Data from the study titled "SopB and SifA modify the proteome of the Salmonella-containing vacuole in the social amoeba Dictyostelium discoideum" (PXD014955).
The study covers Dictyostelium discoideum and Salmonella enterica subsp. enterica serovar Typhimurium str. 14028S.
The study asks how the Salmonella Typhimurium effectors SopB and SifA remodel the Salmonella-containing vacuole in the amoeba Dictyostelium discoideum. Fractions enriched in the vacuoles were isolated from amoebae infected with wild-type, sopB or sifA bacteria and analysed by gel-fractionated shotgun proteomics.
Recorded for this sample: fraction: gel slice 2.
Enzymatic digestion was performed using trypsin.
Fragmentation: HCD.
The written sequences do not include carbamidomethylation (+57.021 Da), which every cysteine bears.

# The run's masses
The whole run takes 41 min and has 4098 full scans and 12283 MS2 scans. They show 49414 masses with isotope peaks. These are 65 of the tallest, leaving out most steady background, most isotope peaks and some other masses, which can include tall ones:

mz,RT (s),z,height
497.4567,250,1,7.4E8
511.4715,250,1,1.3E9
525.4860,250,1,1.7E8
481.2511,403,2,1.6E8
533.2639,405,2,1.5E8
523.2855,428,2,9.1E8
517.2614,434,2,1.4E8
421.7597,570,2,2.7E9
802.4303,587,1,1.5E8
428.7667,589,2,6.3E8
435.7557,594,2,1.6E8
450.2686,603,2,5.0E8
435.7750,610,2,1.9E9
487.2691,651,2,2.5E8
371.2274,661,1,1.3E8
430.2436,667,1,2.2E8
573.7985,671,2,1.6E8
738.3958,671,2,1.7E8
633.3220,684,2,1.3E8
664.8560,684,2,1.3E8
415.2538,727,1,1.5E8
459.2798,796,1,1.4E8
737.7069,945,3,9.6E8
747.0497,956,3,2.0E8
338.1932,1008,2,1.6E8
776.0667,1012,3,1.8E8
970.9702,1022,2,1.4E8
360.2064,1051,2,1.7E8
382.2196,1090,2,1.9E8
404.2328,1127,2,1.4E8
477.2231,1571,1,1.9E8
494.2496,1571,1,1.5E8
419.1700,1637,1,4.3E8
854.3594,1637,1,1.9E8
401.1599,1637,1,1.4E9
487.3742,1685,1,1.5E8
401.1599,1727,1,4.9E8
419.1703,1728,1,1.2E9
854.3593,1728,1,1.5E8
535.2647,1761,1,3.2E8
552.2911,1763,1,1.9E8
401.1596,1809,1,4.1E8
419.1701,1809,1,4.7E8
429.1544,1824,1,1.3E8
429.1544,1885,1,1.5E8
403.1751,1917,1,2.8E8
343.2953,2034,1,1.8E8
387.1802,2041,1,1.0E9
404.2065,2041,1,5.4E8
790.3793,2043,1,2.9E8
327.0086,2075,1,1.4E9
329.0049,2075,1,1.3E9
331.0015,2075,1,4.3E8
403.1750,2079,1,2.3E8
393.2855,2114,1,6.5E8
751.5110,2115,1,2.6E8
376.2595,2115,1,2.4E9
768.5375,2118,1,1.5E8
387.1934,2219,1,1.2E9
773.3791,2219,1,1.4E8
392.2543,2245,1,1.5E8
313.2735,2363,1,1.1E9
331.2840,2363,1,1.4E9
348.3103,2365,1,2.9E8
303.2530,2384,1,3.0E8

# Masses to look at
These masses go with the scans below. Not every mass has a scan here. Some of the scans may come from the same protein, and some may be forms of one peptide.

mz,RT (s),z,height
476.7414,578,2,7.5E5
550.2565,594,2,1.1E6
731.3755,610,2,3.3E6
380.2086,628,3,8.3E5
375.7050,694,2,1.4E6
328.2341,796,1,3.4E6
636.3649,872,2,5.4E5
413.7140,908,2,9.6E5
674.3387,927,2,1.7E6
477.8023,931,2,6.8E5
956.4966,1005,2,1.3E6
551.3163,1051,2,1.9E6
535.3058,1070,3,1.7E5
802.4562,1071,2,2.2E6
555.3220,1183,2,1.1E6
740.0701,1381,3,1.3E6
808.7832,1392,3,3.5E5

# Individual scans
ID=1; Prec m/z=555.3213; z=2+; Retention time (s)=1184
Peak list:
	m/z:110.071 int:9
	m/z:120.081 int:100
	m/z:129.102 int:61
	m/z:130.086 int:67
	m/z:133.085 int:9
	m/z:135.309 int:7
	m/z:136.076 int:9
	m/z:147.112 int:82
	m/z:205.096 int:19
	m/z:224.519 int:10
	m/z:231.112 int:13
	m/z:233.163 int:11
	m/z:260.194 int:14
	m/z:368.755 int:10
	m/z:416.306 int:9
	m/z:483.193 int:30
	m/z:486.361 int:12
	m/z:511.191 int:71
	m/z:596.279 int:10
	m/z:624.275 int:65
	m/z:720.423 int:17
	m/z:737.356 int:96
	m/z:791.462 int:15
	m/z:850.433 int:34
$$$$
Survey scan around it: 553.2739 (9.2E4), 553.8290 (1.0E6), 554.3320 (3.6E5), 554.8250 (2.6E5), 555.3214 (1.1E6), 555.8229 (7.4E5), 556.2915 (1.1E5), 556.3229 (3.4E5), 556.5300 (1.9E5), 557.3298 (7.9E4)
Sequence: (pyro)-QFDHLLLLK
Confidence in the match: confident
Annotation: 110.071 -> immonium H; 120.081 -> immonium F; 129.102 -> y1-H2O; 130.086 -> y1-NH3; 147.112 -> y1; 231.112 -> a2; 260.194 -> y2; 368.755 -> y6 2+; 483.193 -> a4; 486.361 -> y4; 511.191 -> b4; 596.279 -> a5; 624.275 -> b5; 737.356 -> b6; 850.433 -> b7

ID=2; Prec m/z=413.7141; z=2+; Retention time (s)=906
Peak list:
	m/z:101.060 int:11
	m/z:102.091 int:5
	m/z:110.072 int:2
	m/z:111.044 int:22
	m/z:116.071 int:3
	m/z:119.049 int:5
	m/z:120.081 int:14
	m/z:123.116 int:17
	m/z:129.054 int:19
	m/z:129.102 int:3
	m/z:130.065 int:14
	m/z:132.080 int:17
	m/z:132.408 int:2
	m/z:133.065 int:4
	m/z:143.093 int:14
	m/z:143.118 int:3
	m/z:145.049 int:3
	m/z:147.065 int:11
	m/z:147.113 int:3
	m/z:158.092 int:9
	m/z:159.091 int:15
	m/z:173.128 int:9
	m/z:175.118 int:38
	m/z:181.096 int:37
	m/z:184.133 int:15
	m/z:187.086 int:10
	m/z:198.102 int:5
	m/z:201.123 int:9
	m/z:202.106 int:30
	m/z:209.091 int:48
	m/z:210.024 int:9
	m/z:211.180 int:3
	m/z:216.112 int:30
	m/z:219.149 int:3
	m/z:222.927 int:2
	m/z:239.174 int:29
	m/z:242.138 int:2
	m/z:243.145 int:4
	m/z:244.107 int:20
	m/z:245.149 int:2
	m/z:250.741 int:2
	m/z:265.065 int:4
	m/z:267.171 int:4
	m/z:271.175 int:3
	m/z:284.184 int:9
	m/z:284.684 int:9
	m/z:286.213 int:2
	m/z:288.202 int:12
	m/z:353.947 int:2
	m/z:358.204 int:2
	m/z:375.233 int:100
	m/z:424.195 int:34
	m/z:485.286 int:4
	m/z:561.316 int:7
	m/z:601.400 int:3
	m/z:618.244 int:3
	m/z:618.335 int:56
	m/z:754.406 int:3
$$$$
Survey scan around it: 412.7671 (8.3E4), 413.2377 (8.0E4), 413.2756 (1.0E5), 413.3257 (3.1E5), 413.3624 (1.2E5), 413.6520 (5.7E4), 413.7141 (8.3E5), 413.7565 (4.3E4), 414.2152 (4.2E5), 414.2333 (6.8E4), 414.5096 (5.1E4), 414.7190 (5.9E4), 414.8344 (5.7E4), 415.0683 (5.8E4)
Sequence: (pyro)-QPGWSLR
Confidence in the match: confident
Annotation: 158.092 -> y1-NH3; 159.091 -> immonium W; 173.128 -> internal-SL-CO; 175.118 -> y1; 181.096 -> a2; 201.123 -> internal-SL; 209.091 -> b2; 216.112 -> internal-GW-CO; 244.107 -> internal-GW; 271.175 -> y2-NH3; 288.202 -> y2; 375.233 -> y3; 561.316 -> y4; 618.335 -> y5

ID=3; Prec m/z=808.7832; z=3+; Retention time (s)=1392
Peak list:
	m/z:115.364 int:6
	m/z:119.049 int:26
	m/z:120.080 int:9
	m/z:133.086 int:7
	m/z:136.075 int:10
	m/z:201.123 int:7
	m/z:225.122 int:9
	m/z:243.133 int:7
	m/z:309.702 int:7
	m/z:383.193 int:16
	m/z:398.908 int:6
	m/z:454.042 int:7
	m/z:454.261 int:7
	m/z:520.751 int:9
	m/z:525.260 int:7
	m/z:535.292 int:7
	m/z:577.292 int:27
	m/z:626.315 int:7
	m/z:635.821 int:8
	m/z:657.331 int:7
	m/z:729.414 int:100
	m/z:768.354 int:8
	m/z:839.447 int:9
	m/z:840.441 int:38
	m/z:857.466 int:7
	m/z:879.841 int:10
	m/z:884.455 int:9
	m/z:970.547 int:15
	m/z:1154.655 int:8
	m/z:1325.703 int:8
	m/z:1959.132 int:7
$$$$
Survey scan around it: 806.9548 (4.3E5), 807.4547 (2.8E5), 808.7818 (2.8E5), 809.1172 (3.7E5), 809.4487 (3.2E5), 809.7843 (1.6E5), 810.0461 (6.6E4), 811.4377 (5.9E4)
Sequence: ELSNVNQVSSLVALLQPGVEVTK
Confidence in the match: fairly confident
Annotation: 201.123 -> internal-LS; 225.122 -> b2-H2O; 243.133 -> b2; 383.193 -> internal-PGVE; 525.260 -> b5-H2O; 657.331 -> b6; 729.414 -> y7; 768.354 -> b7-NH3; 839.447 -> y8-H2O; 840.441 -> y8-NH3; 857.466 -> y8; 884.455 -> b8; 970.547 -> y9; 1154.655 -> y11

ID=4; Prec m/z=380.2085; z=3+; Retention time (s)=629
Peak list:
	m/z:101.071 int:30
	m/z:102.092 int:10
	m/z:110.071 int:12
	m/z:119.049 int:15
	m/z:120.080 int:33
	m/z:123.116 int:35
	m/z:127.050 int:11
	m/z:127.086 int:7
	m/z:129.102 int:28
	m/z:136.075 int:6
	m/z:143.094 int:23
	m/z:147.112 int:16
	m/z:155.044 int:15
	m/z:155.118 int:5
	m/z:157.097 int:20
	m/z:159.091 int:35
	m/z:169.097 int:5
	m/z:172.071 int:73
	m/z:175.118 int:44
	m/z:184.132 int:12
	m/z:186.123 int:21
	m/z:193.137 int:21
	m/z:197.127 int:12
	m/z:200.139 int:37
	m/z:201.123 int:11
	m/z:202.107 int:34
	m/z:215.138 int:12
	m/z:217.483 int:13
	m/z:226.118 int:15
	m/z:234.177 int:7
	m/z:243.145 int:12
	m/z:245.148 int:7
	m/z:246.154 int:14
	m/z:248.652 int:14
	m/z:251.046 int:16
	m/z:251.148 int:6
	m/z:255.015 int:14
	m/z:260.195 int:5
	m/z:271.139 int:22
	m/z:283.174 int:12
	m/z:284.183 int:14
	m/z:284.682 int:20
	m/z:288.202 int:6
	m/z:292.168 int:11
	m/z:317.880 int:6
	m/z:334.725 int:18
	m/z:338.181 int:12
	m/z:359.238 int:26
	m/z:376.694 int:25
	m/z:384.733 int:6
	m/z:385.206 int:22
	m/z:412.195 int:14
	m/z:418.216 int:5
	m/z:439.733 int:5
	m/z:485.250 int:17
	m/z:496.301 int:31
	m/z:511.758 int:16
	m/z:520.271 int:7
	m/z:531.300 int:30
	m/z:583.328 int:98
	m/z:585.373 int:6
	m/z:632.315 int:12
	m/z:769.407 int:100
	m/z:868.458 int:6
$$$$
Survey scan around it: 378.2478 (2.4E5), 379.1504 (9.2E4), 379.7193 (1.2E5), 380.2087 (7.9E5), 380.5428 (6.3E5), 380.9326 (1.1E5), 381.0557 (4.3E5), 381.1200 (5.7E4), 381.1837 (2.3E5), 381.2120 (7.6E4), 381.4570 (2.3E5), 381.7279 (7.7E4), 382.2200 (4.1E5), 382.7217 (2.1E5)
Sequence: VGNVWSHLAR
Confidence in the match: confident
Annotation: 110.071 -> immonium H; 129.102 -> a2; 157.097 -> b2; 159.091 -> immonium W; 172.071 -> internal-GN; 175.118 -> y1; 243.145 -> a3; 246.154 -> y2; 248.652 -> y4 2+; 251.148 -> internal-HL; 271.139 -> b3; 292.168 -> y5 2+; 338.181 -> internal-SHL; 359.238 -> y3; 376.694 -> y6-NH3 2+; 385.206 -> y6 2+; 496.301 -> y4; 511.758 -> y9-NH3 2+; 520.271 -> y9 2+; 583.328 -> y5; 769.407 -> y6

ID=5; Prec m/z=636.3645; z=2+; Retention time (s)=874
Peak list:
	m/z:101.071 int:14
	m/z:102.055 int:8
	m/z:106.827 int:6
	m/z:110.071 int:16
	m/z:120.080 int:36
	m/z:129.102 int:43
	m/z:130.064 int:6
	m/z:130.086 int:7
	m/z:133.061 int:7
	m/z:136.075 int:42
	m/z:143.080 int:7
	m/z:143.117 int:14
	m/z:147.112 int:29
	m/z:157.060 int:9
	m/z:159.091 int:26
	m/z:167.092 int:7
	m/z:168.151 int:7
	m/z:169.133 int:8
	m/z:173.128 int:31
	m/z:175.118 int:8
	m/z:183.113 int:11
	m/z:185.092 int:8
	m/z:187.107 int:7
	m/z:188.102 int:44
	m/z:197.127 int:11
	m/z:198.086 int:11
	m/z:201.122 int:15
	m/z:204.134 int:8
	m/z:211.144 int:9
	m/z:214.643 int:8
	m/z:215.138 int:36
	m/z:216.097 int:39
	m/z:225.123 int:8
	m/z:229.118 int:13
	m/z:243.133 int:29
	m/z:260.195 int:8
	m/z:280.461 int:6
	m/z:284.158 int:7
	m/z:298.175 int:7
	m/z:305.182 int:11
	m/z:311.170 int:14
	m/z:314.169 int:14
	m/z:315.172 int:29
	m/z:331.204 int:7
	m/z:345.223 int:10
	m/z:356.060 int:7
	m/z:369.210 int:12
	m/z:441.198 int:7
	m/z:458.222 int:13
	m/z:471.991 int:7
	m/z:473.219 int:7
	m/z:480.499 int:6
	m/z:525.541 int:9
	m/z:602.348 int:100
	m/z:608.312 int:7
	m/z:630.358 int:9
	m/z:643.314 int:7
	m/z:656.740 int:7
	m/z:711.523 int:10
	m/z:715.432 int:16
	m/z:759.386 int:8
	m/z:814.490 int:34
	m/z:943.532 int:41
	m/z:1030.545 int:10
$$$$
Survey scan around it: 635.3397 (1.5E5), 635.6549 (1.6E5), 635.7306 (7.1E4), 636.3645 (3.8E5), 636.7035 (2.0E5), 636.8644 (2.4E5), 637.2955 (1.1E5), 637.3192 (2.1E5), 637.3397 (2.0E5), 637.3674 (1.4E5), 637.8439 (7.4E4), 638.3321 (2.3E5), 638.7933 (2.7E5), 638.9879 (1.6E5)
Sequence: NTLEVLPSIASK
Confidence in the match: confident
Annotation: 102.055 -> immonium E; 129.102 -> y1-H2O; 130.086 -> y1-NH3; 147.112 -> y1; 188.102 -> a2; 198.086 -> b2-H2O; 216.097 -> b2; 298.175 -> internal-LPS; 305.182 -> y3; 311.170 -> b3-H2O; 369.210 -> internal-PSIA; 441.198 -> b4-NH3; 458.222 -> b4; 602.348 -> y6; 715.432 -> y7

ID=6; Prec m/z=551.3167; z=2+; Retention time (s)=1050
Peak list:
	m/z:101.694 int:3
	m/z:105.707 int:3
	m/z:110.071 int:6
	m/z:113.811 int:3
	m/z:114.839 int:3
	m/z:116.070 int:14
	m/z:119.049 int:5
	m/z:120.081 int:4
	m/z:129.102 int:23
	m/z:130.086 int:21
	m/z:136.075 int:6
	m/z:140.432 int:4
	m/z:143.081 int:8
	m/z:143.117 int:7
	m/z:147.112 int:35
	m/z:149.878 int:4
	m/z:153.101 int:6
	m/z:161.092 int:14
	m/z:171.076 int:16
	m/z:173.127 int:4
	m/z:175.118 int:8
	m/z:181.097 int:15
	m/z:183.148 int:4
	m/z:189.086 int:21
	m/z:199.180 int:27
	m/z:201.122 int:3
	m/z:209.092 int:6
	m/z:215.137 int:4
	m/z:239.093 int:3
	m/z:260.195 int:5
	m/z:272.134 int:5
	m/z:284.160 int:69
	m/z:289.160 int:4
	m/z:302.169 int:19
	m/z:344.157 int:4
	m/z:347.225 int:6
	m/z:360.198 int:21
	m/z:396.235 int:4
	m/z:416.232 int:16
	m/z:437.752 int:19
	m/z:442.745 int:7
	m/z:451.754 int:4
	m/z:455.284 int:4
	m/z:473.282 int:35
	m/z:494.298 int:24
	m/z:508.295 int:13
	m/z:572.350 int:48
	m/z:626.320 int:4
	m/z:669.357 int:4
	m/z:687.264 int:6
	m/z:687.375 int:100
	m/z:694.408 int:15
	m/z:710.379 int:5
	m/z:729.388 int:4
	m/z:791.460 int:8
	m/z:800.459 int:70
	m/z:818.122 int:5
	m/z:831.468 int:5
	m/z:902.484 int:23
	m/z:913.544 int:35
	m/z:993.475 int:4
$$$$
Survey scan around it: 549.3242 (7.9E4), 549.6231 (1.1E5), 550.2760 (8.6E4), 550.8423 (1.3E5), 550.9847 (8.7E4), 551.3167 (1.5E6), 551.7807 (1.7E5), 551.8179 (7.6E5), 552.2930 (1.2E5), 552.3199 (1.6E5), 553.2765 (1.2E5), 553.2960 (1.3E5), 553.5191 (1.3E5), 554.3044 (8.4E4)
Sequence: STLLDVLANR
Confidence in the match: confident
Annotation: 161.092 -> a2; 171.076 -> b2-H2O; 175.118 -> y1; 189.086 -> b2; 215.137 -> internal-TL; 272.134 -> y2-NH3; 284.160 -> b3-H2O; 289.160 -> y2; 302.169 -> b3; 360.198 -> y3; 473.282 -> y4; 572.350 -> y5; 687.375 -> y6; 800.459 -> y7; 913.544 -> y8

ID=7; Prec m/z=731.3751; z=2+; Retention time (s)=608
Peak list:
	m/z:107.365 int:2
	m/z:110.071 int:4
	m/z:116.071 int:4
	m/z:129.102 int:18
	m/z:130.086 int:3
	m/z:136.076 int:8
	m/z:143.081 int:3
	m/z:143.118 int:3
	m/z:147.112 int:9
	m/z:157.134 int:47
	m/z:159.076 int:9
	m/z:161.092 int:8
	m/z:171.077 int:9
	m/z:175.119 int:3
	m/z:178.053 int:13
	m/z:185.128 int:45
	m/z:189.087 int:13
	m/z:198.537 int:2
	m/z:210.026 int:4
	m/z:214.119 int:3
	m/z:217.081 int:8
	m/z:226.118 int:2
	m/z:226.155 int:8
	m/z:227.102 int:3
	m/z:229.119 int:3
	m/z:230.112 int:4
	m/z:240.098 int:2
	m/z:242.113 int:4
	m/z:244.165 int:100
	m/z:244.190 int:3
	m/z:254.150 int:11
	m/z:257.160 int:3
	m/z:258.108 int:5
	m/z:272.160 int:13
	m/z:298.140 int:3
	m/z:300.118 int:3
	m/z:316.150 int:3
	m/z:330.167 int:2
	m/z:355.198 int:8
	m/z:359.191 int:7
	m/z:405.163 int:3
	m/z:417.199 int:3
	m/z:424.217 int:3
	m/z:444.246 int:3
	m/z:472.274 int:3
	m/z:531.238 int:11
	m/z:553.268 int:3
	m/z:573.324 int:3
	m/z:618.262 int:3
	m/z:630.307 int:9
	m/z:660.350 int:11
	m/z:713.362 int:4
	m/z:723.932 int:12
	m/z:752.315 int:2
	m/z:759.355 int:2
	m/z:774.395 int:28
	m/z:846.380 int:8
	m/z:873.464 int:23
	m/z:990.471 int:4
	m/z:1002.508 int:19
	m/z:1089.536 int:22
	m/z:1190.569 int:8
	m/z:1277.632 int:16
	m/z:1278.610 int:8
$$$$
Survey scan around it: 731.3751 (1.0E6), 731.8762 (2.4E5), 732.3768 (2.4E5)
Sequence: LASTSEVNSTLDPK
Confidence in the match: confident
Annotation: 129.102 -> y1-H2O; 130.086 -> y1-NH3; 147.112 -> y1; 157.134 -> a2; 159.076 -> internal-AS; 161.092 -> internal-ST-CO; 171.077 -> internal-ST-H2O; 185.128 -> b2; 189.087 -> internal-ST; 214.119 -> internal-VN; 217.081 -> internal-SE; 226.155 -> y2-H2O; 229.119 -> internal-EV; 244.165 -> y2; 254.150 -> b3-H2O; 272.160 -> b3; 298.140 -> internal-SEV-H2O; 316.150 -> internal-SEV; 330.167 -> internal-TLD; 355.198 -> b4-H2O; 359.191 -> y3; 405.163 -> internal-STSE; 417.199 -> internal-TSEV; 472.274 -> y4; 573.324 -> y5; 630.307 -> y12-H2O 2+; 660.350 -> y6; 774.395 -> y7; 873.464 -> y8; 990.471 -> b10; 1002.508 -> y9; 1089.536 -> y10; 1277.632 -> y12

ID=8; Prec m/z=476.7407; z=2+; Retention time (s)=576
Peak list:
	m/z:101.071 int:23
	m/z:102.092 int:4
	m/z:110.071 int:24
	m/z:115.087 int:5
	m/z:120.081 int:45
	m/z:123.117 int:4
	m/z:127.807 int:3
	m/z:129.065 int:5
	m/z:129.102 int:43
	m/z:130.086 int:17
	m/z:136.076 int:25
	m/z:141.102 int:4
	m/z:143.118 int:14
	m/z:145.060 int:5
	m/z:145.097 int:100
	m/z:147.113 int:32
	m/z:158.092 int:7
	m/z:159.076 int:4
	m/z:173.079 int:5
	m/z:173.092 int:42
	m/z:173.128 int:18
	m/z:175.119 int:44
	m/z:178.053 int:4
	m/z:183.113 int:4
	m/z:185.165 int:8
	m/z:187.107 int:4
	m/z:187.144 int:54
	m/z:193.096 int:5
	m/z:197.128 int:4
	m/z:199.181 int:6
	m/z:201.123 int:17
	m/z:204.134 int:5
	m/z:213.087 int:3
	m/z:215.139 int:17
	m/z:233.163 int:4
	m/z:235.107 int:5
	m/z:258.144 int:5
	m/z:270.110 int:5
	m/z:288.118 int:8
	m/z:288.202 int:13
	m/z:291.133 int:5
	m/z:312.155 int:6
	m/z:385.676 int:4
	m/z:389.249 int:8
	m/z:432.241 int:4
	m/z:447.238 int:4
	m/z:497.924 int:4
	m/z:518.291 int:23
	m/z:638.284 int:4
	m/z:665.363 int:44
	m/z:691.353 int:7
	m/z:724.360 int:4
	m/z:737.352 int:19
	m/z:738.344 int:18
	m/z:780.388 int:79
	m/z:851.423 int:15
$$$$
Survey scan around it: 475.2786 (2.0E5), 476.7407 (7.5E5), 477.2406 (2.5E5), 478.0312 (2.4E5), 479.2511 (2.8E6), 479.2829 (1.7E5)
Sequence: TADFETIR
Confidence in the match: confident
Annotation: 120.081 -> immonium F; 145.097 -> a2; 158.092 -> y1-NH3; 173.092 -> b2; 175.119 -> y1; 187.144 -> internal-TI-CO; 197.128 -> internal-TI-H2O; 215.139 -> internal-TI; 270.110 -> b3-H2O; 288.118 -> b3; 288.202 -> y2; 389.249 -> y3; 518.291 -> y4; 665.363 -> y5; 780.388 -> y6; 851.423 -> y7

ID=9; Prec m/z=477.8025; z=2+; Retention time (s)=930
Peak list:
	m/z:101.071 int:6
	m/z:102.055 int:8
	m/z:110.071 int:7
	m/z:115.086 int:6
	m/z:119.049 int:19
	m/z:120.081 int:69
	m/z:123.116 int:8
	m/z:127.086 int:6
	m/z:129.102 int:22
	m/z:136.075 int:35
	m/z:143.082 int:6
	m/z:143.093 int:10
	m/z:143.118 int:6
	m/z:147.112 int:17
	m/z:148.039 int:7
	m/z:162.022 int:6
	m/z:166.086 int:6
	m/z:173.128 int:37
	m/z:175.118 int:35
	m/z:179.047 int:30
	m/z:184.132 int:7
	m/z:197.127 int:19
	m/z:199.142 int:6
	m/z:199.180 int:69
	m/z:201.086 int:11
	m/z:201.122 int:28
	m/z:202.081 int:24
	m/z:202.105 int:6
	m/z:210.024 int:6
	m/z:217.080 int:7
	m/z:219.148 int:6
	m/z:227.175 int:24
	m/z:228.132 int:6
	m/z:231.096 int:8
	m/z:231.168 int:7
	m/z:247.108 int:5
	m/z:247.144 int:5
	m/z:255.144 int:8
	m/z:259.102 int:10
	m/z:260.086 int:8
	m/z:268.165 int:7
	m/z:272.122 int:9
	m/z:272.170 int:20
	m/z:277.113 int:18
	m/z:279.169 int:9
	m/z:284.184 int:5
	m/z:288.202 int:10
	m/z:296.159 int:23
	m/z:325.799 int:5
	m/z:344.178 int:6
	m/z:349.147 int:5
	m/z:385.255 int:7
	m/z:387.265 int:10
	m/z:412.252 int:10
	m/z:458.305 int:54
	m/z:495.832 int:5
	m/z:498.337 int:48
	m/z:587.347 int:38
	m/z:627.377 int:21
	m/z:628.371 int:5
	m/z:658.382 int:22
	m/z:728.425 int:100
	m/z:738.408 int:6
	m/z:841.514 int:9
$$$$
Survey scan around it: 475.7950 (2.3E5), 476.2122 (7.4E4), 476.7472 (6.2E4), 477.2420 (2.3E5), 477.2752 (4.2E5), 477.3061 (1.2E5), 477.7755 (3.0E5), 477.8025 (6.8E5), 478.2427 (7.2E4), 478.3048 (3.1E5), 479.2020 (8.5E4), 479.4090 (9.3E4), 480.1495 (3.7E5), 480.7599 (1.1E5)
Sequence: LLTELIPR
Confidence in the match: confident
Annotation: 102.055 -> immonium E; 175.118 -> y1; 199.180 -> a2; 227.175 -> b2; 255.144 -> y2-NH3; 272.170 -> y2; 344.178 -> internal-LTE; 385.255 -> y3; 412.252 -> y7-H2O 2+; 498.337 -> y4; 627.377 -> y5; 728.425 -> y6; 841.514 -> y7

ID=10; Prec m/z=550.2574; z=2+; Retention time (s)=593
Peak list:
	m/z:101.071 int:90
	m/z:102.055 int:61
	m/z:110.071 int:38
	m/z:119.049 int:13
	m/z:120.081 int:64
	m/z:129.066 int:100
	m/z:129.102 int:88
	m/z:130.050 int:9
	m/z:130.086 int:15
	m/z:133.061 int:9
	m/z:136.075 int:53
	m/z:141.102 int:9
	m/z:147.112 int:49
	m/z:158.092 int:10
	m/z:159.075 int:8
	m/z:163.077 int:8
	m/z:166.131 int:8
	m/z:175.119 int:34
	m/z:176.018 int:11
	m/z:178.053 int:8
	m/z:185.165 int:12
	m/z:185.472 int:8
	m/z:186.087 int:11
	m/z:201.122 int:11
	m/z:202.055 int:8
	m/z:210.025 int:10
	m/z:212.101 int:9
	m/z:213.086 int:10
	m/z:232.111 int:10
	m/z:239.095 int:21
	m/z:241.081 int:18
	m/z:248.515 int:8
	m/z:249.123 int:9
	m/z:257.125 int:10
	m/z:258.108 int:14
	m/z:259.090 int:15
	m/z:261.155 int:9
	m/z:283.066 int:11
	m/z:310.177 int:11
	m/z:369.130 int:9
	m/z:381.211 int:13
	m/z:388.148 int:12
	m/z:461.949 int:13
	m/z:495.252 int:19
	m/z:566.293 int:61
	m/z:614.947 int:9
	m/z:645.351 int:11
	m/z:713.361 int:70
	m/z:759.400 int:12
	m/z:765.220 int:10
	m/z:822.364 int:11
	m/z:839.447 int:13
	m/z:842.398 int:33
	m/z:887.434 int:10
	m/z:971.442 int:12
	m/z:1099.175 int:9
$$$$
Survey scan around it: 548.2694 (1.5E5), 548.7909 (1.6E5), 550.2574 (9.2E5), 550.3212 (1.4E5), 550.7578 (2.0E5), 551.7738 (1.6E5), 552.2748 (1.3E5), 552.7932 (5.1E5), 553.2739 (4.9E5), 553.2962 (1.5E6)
Sequence: GAEEFANAYK
Confidence in the match: confident
Annotation: 101.071 -> a2; 102.055 -> immonium E; 120.081 -> immonium F; 129.066 -> b2; 129.102 -> y1-H2O; 130.086 -> y1-NH3; 136.075 -> immonium Y; 147.112 -> y1; 158.092 -> internal-AN-CO; 186.087 -> internal-AN; 241.081 -> internal-EE-H2O; 257.125 -> internal-ANA; 258.108 -> b3; 259.090 -> internal-EE; 310.177 -> y2; 381.211 -> y3; 495.252 -> y4; 566.293 -> y5; 713.361 -> y6; 842.398 -> y7; 971.442 -> y8

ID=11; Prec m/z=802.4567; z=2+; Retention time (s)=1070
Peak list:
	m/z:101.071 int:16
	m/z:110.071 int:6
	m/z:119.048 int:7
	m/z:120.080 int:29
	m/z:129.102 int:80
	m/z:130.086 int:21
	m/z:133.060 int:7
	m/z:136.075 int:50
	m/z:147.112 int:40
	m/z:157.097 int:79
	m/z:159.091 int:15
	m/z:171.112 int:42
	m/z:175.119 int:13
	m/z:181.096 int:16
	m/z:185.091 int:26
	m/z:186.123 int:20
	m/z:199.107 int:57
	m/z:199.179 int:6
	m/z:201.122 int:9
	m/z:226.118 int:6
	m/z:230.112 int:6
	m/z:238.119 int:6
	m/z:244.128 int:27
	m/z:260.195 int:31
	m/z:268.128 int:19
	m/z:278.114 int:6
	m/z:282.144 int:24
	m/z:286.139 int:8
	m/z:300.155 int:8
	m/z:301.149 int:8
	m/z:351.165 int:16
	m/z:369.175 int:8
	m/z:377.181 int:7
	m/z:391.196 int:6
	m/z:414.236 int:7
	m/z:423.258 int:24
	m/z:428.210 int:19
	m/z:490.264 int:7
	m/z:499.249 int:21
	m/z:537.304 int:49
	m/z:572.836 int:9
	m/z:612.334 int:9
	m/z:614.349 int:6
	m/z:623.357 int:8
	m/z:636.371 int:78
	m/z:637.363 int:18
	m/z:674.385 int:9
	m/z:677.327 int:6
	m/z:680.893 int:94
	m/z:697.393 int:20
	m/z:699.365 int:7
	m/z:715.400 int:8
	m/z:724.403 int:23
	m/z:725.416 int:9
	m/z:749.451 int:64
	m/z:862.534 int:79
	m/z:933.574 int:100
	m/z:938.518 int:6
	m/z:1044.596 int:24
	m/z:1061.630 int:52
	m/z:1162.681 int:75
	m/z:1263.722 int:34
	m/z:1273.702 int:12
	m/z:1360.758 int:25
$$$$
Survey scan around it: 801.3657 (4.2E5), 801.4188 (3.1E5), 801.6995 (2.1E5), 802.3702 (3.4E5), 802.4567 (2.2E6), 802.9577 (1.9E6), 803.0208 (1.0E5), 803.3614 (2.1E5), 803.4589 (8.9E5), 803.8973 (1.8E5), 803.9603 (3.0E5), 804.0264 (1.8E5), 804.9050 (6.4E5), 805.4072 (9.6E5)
Sequence: GVSPTTQALIVNYLK
Confidence in the match: confident
Annotation: 101.071 -> immonium Q; 129.102 -> a2; 130.086 -> y1-NH3; 136.075 -> immonium Y; 147.112 -> y1; 157.097 -> b2; 171.112 -> internal-PT-CO; 181.096 -> internal-PT-H2O; 185.091 -> internal-SP; 199.107 -> internal-PT; 226.118 -> b3-H2O; 230.112 -> internal-TQ; 244.128 -> b3; 260.195 -> y2; 268.128 -> internal-SPT-H2O; 278.114 -> internal-NY; 282.144 -> internal-PTT-H2O; 286.139 -> internal-SPT; 300.155 -> internal-PTT; 301.149 -> internal-TQA; 377.181 -> internal-VNY; 391.196 -> internal-NYL; 414.236 -> internal-TQAL; 423.258 -> y3; 428.210 -> internal-PTTQ; 490.264 -> internal-IVNY; 499.249 -> internal-PTTQA; 537.304 -> y4; 572.836 -> y10-H2O 2+; 612.334 -> internal-PTTQAL; 623.357 -> y11-H2O 2+; 636.371 -> y5; 680.893 -> y12 2+; 715.400 -> y13-H2O 2+; 724.403 -> y13 2+; 749.451 -> y6; 862.534 -> y7; 933.574 -> y8; 1044.596 -> y9-NH3; 1061.630 -> y9; 1162.681 -> y10; 1263.722 -> y11

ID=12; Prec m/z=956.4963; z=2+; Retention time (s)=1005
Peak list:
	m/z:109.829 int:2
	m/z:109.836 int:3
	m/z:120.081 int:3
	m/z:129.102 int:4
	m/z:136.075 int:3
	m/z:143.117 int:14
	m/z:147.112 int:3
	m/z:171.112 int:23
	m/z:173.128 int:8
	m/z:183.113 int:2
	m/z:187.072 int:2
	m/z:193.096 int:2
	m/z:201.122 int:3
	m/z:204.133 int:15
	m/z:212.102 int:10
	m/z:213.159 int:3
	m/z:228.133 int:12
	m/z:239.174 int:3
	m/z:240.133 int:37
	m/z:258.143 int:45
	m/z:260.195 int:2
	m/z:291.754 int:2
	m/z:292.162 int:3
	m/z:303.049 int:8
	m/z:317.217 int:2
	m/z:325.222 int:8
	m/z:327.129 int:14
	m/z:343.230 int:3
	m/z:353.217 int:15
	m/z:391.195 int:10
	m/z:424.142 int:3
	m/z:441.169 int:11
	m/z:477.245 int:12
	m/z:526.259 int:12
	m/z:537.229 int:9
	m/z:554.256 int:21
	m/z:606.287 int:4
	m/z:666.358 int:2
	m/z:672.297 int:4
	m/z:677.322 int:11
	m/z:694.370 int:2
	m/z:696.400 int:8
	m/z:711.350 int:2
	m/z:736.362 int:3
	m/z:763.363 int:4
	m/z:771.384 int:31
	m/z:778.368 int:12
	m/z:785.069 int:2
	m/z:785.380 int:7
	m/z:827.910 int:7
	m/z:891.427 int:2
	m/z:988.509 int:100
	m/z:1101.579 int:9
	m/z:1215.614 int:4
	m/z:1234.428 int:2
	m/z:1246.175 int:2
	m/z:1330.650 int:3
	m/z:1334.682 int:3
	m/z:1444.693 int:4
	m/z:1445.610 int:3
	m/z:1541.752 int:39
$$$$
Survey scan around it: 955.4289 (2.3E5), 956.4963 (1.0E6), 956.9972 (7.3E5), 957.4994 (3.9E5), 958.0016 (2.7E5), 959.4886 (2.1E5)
Sequence: AVSLPNDNLPLTAECIGK
Confidence in the match: confident
Annotation: 129.102 -> y1-H2O; 143.117 -> a2; 147.112 -> y1; 171.112 -> b2; 173.128 -> internal-SL-CO; 183.113 -> internal-SL-H2O; 201.122 -> internal-SL; 204.133 -> y2; 212.102 -> internal-PN; 228.133 -> internal-NL; 240.133 -> b3-H2O; 258.143 -> b3; 317.217 -> y3; 327.129 -> internal-PND; 353.217 -> b4-H2O; 441.169 -> internal-PNDN; 477.245 -> y4; 554.256 -> internal-PNDNL; 606.287 -> y5; 672.297 -> internal-PLTAEC; 677.322 -> y6; 771.384 -> y14 2+; 778.368 -> y7; 827.910 -> y15 2+; 988.509 -> y9; 1101.579 -> y10; 1215.614 -> y11; 1330.650 -> y12; 1444.693 -> y13; 1541.752 -> y14

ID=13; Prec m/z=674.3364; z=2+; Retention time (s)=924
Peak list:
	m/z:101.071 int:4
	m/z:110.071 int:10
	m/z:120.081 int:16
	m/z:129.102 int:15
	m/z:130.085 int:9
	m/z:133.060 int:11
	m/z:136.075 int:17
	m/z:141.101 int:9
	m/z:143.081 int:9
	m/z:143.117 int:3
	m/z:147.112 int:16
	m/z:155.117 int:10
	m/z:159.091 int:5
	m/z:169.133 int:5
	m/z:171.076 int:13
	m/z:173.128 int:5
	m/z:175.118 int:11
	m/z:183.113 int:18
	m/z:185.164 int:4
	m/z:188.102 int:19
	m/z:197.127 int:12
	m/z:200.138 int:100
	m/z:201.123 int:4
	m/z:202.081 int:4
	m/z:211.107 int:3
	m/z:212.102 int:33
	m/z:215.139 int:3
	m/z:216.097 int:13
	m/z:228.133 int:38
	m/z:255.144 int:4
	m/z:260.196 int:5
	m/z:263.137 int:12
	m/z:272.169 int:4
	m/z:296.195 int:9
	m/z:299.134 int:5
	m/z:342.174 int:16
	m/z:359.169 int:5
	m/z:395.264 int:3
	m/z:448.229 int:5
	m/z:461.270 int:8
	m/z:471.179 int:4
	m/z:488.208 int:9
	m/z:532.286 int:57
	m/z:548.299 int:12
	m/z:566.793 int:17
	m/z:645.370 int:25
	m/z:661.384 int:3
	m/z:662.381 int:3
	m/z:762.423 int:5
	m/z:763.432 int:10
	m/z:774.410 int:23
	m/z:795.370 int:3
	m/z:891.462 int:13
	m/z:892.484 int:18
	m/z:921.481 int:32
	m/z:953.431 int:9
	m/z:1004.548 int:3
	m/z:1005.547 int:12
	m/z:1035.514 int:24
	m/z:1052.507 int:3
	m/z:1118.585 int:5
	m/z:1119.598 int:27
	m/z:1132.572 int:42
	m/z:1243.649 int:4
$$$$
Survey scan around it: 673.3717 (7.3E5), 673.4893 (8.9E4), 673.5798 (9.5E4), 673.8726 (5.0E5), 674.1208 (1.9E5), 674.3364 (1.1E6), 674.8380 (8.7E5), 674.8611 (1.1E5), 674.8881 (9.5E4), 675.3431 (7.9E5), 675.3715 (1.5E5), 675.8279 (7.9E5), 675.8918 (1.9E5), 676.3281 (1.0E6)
Sequence: NTPNFELPYPR
Confidence in the match: confident
Annotation: 120.081 -> immonium F; 136.075 -> immonium Y; 175.118 -> y1; 188.102 -> a2; 216.097 -> b2; 255.144 -> y2-NH3; 272.169 -> y2; 359.169 -> internal-PNF; 488.208 -> internal-PNFE; 532.286 -> y4; 566.793 -> y9 2+; 645.370 -> y5; 774.410 -> y6; 921.481 -> y7; 1035.514 -> y8; 1132.572 -> y9
Looks chimeric with: NINLETLSSNIK/2 at m/z 673.37, with 147.112 -> y1; 228.133 -> b2; 260.196 -> y2; 342.174 -> b3; 461.270 -> y4; 548.299 -> y5; 661.384 -> y6

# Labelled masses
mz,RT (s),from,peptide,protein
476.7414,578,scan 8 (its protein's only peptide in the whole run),TADFETIR,arpB (rests on one peptide)
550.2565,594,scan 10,GAEEFANAYK,abcG2
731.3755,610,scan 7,LASTSEVNSTLDPK,dnajc13
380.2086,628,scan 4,VGNVWSHLAR,dnajc13
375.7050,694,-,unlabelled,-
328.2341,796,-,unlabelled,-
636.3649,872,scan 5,NTLEVLPSIASK,comB
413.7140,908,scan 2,(pyro)-QPGWSLR,dnajc13
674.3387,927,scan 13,NTPNFELPYPR,abcG2
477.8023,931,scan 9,LLTELIPR,comB
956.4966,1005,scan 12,AVSLPNDNLPLTAECIGK,dnajc13
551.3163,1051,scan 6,STLLDVLANR,abcG2 (or a close relative)
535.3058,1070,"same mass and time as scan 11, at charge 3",GVSPTTQALIVNYLK,dnajc13
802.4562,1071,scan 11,GVSPTTQALIVNYLK,dnajc13
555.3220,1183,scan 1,(pyro)-QFDHLLLLK,abcG2
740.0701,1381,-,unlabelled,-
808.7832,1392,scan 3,ELSNVNQVSSLVALLQPGVEVTK,abcG2

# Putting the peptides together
- Scans 1, 3, 6, 10 and 13: 5 peptides of ABC transporter G family member 2 (abcG2, Q9NGP5). These scans cover residues 242-264, 328-337, 601-611, 762-771 and 926-934 of its 1328 residues. 1 of the peptides could also come from a close relative.
- Scans 2, 4, 7, 11 and 12: 5 peptides of J domain-containing protein (dnajc13, Q54LZ3). These scans cover residues 2339-2345, 2361-2374, 2440-2467 and 2501-2515 of its 2592 residues.
- Scans 5 and 9: 2 peptides of Rab GTPase domain-containing protein (comB, Q54T92). These scans cover residues 935-946 and 1627-1634 of its 2107 residues.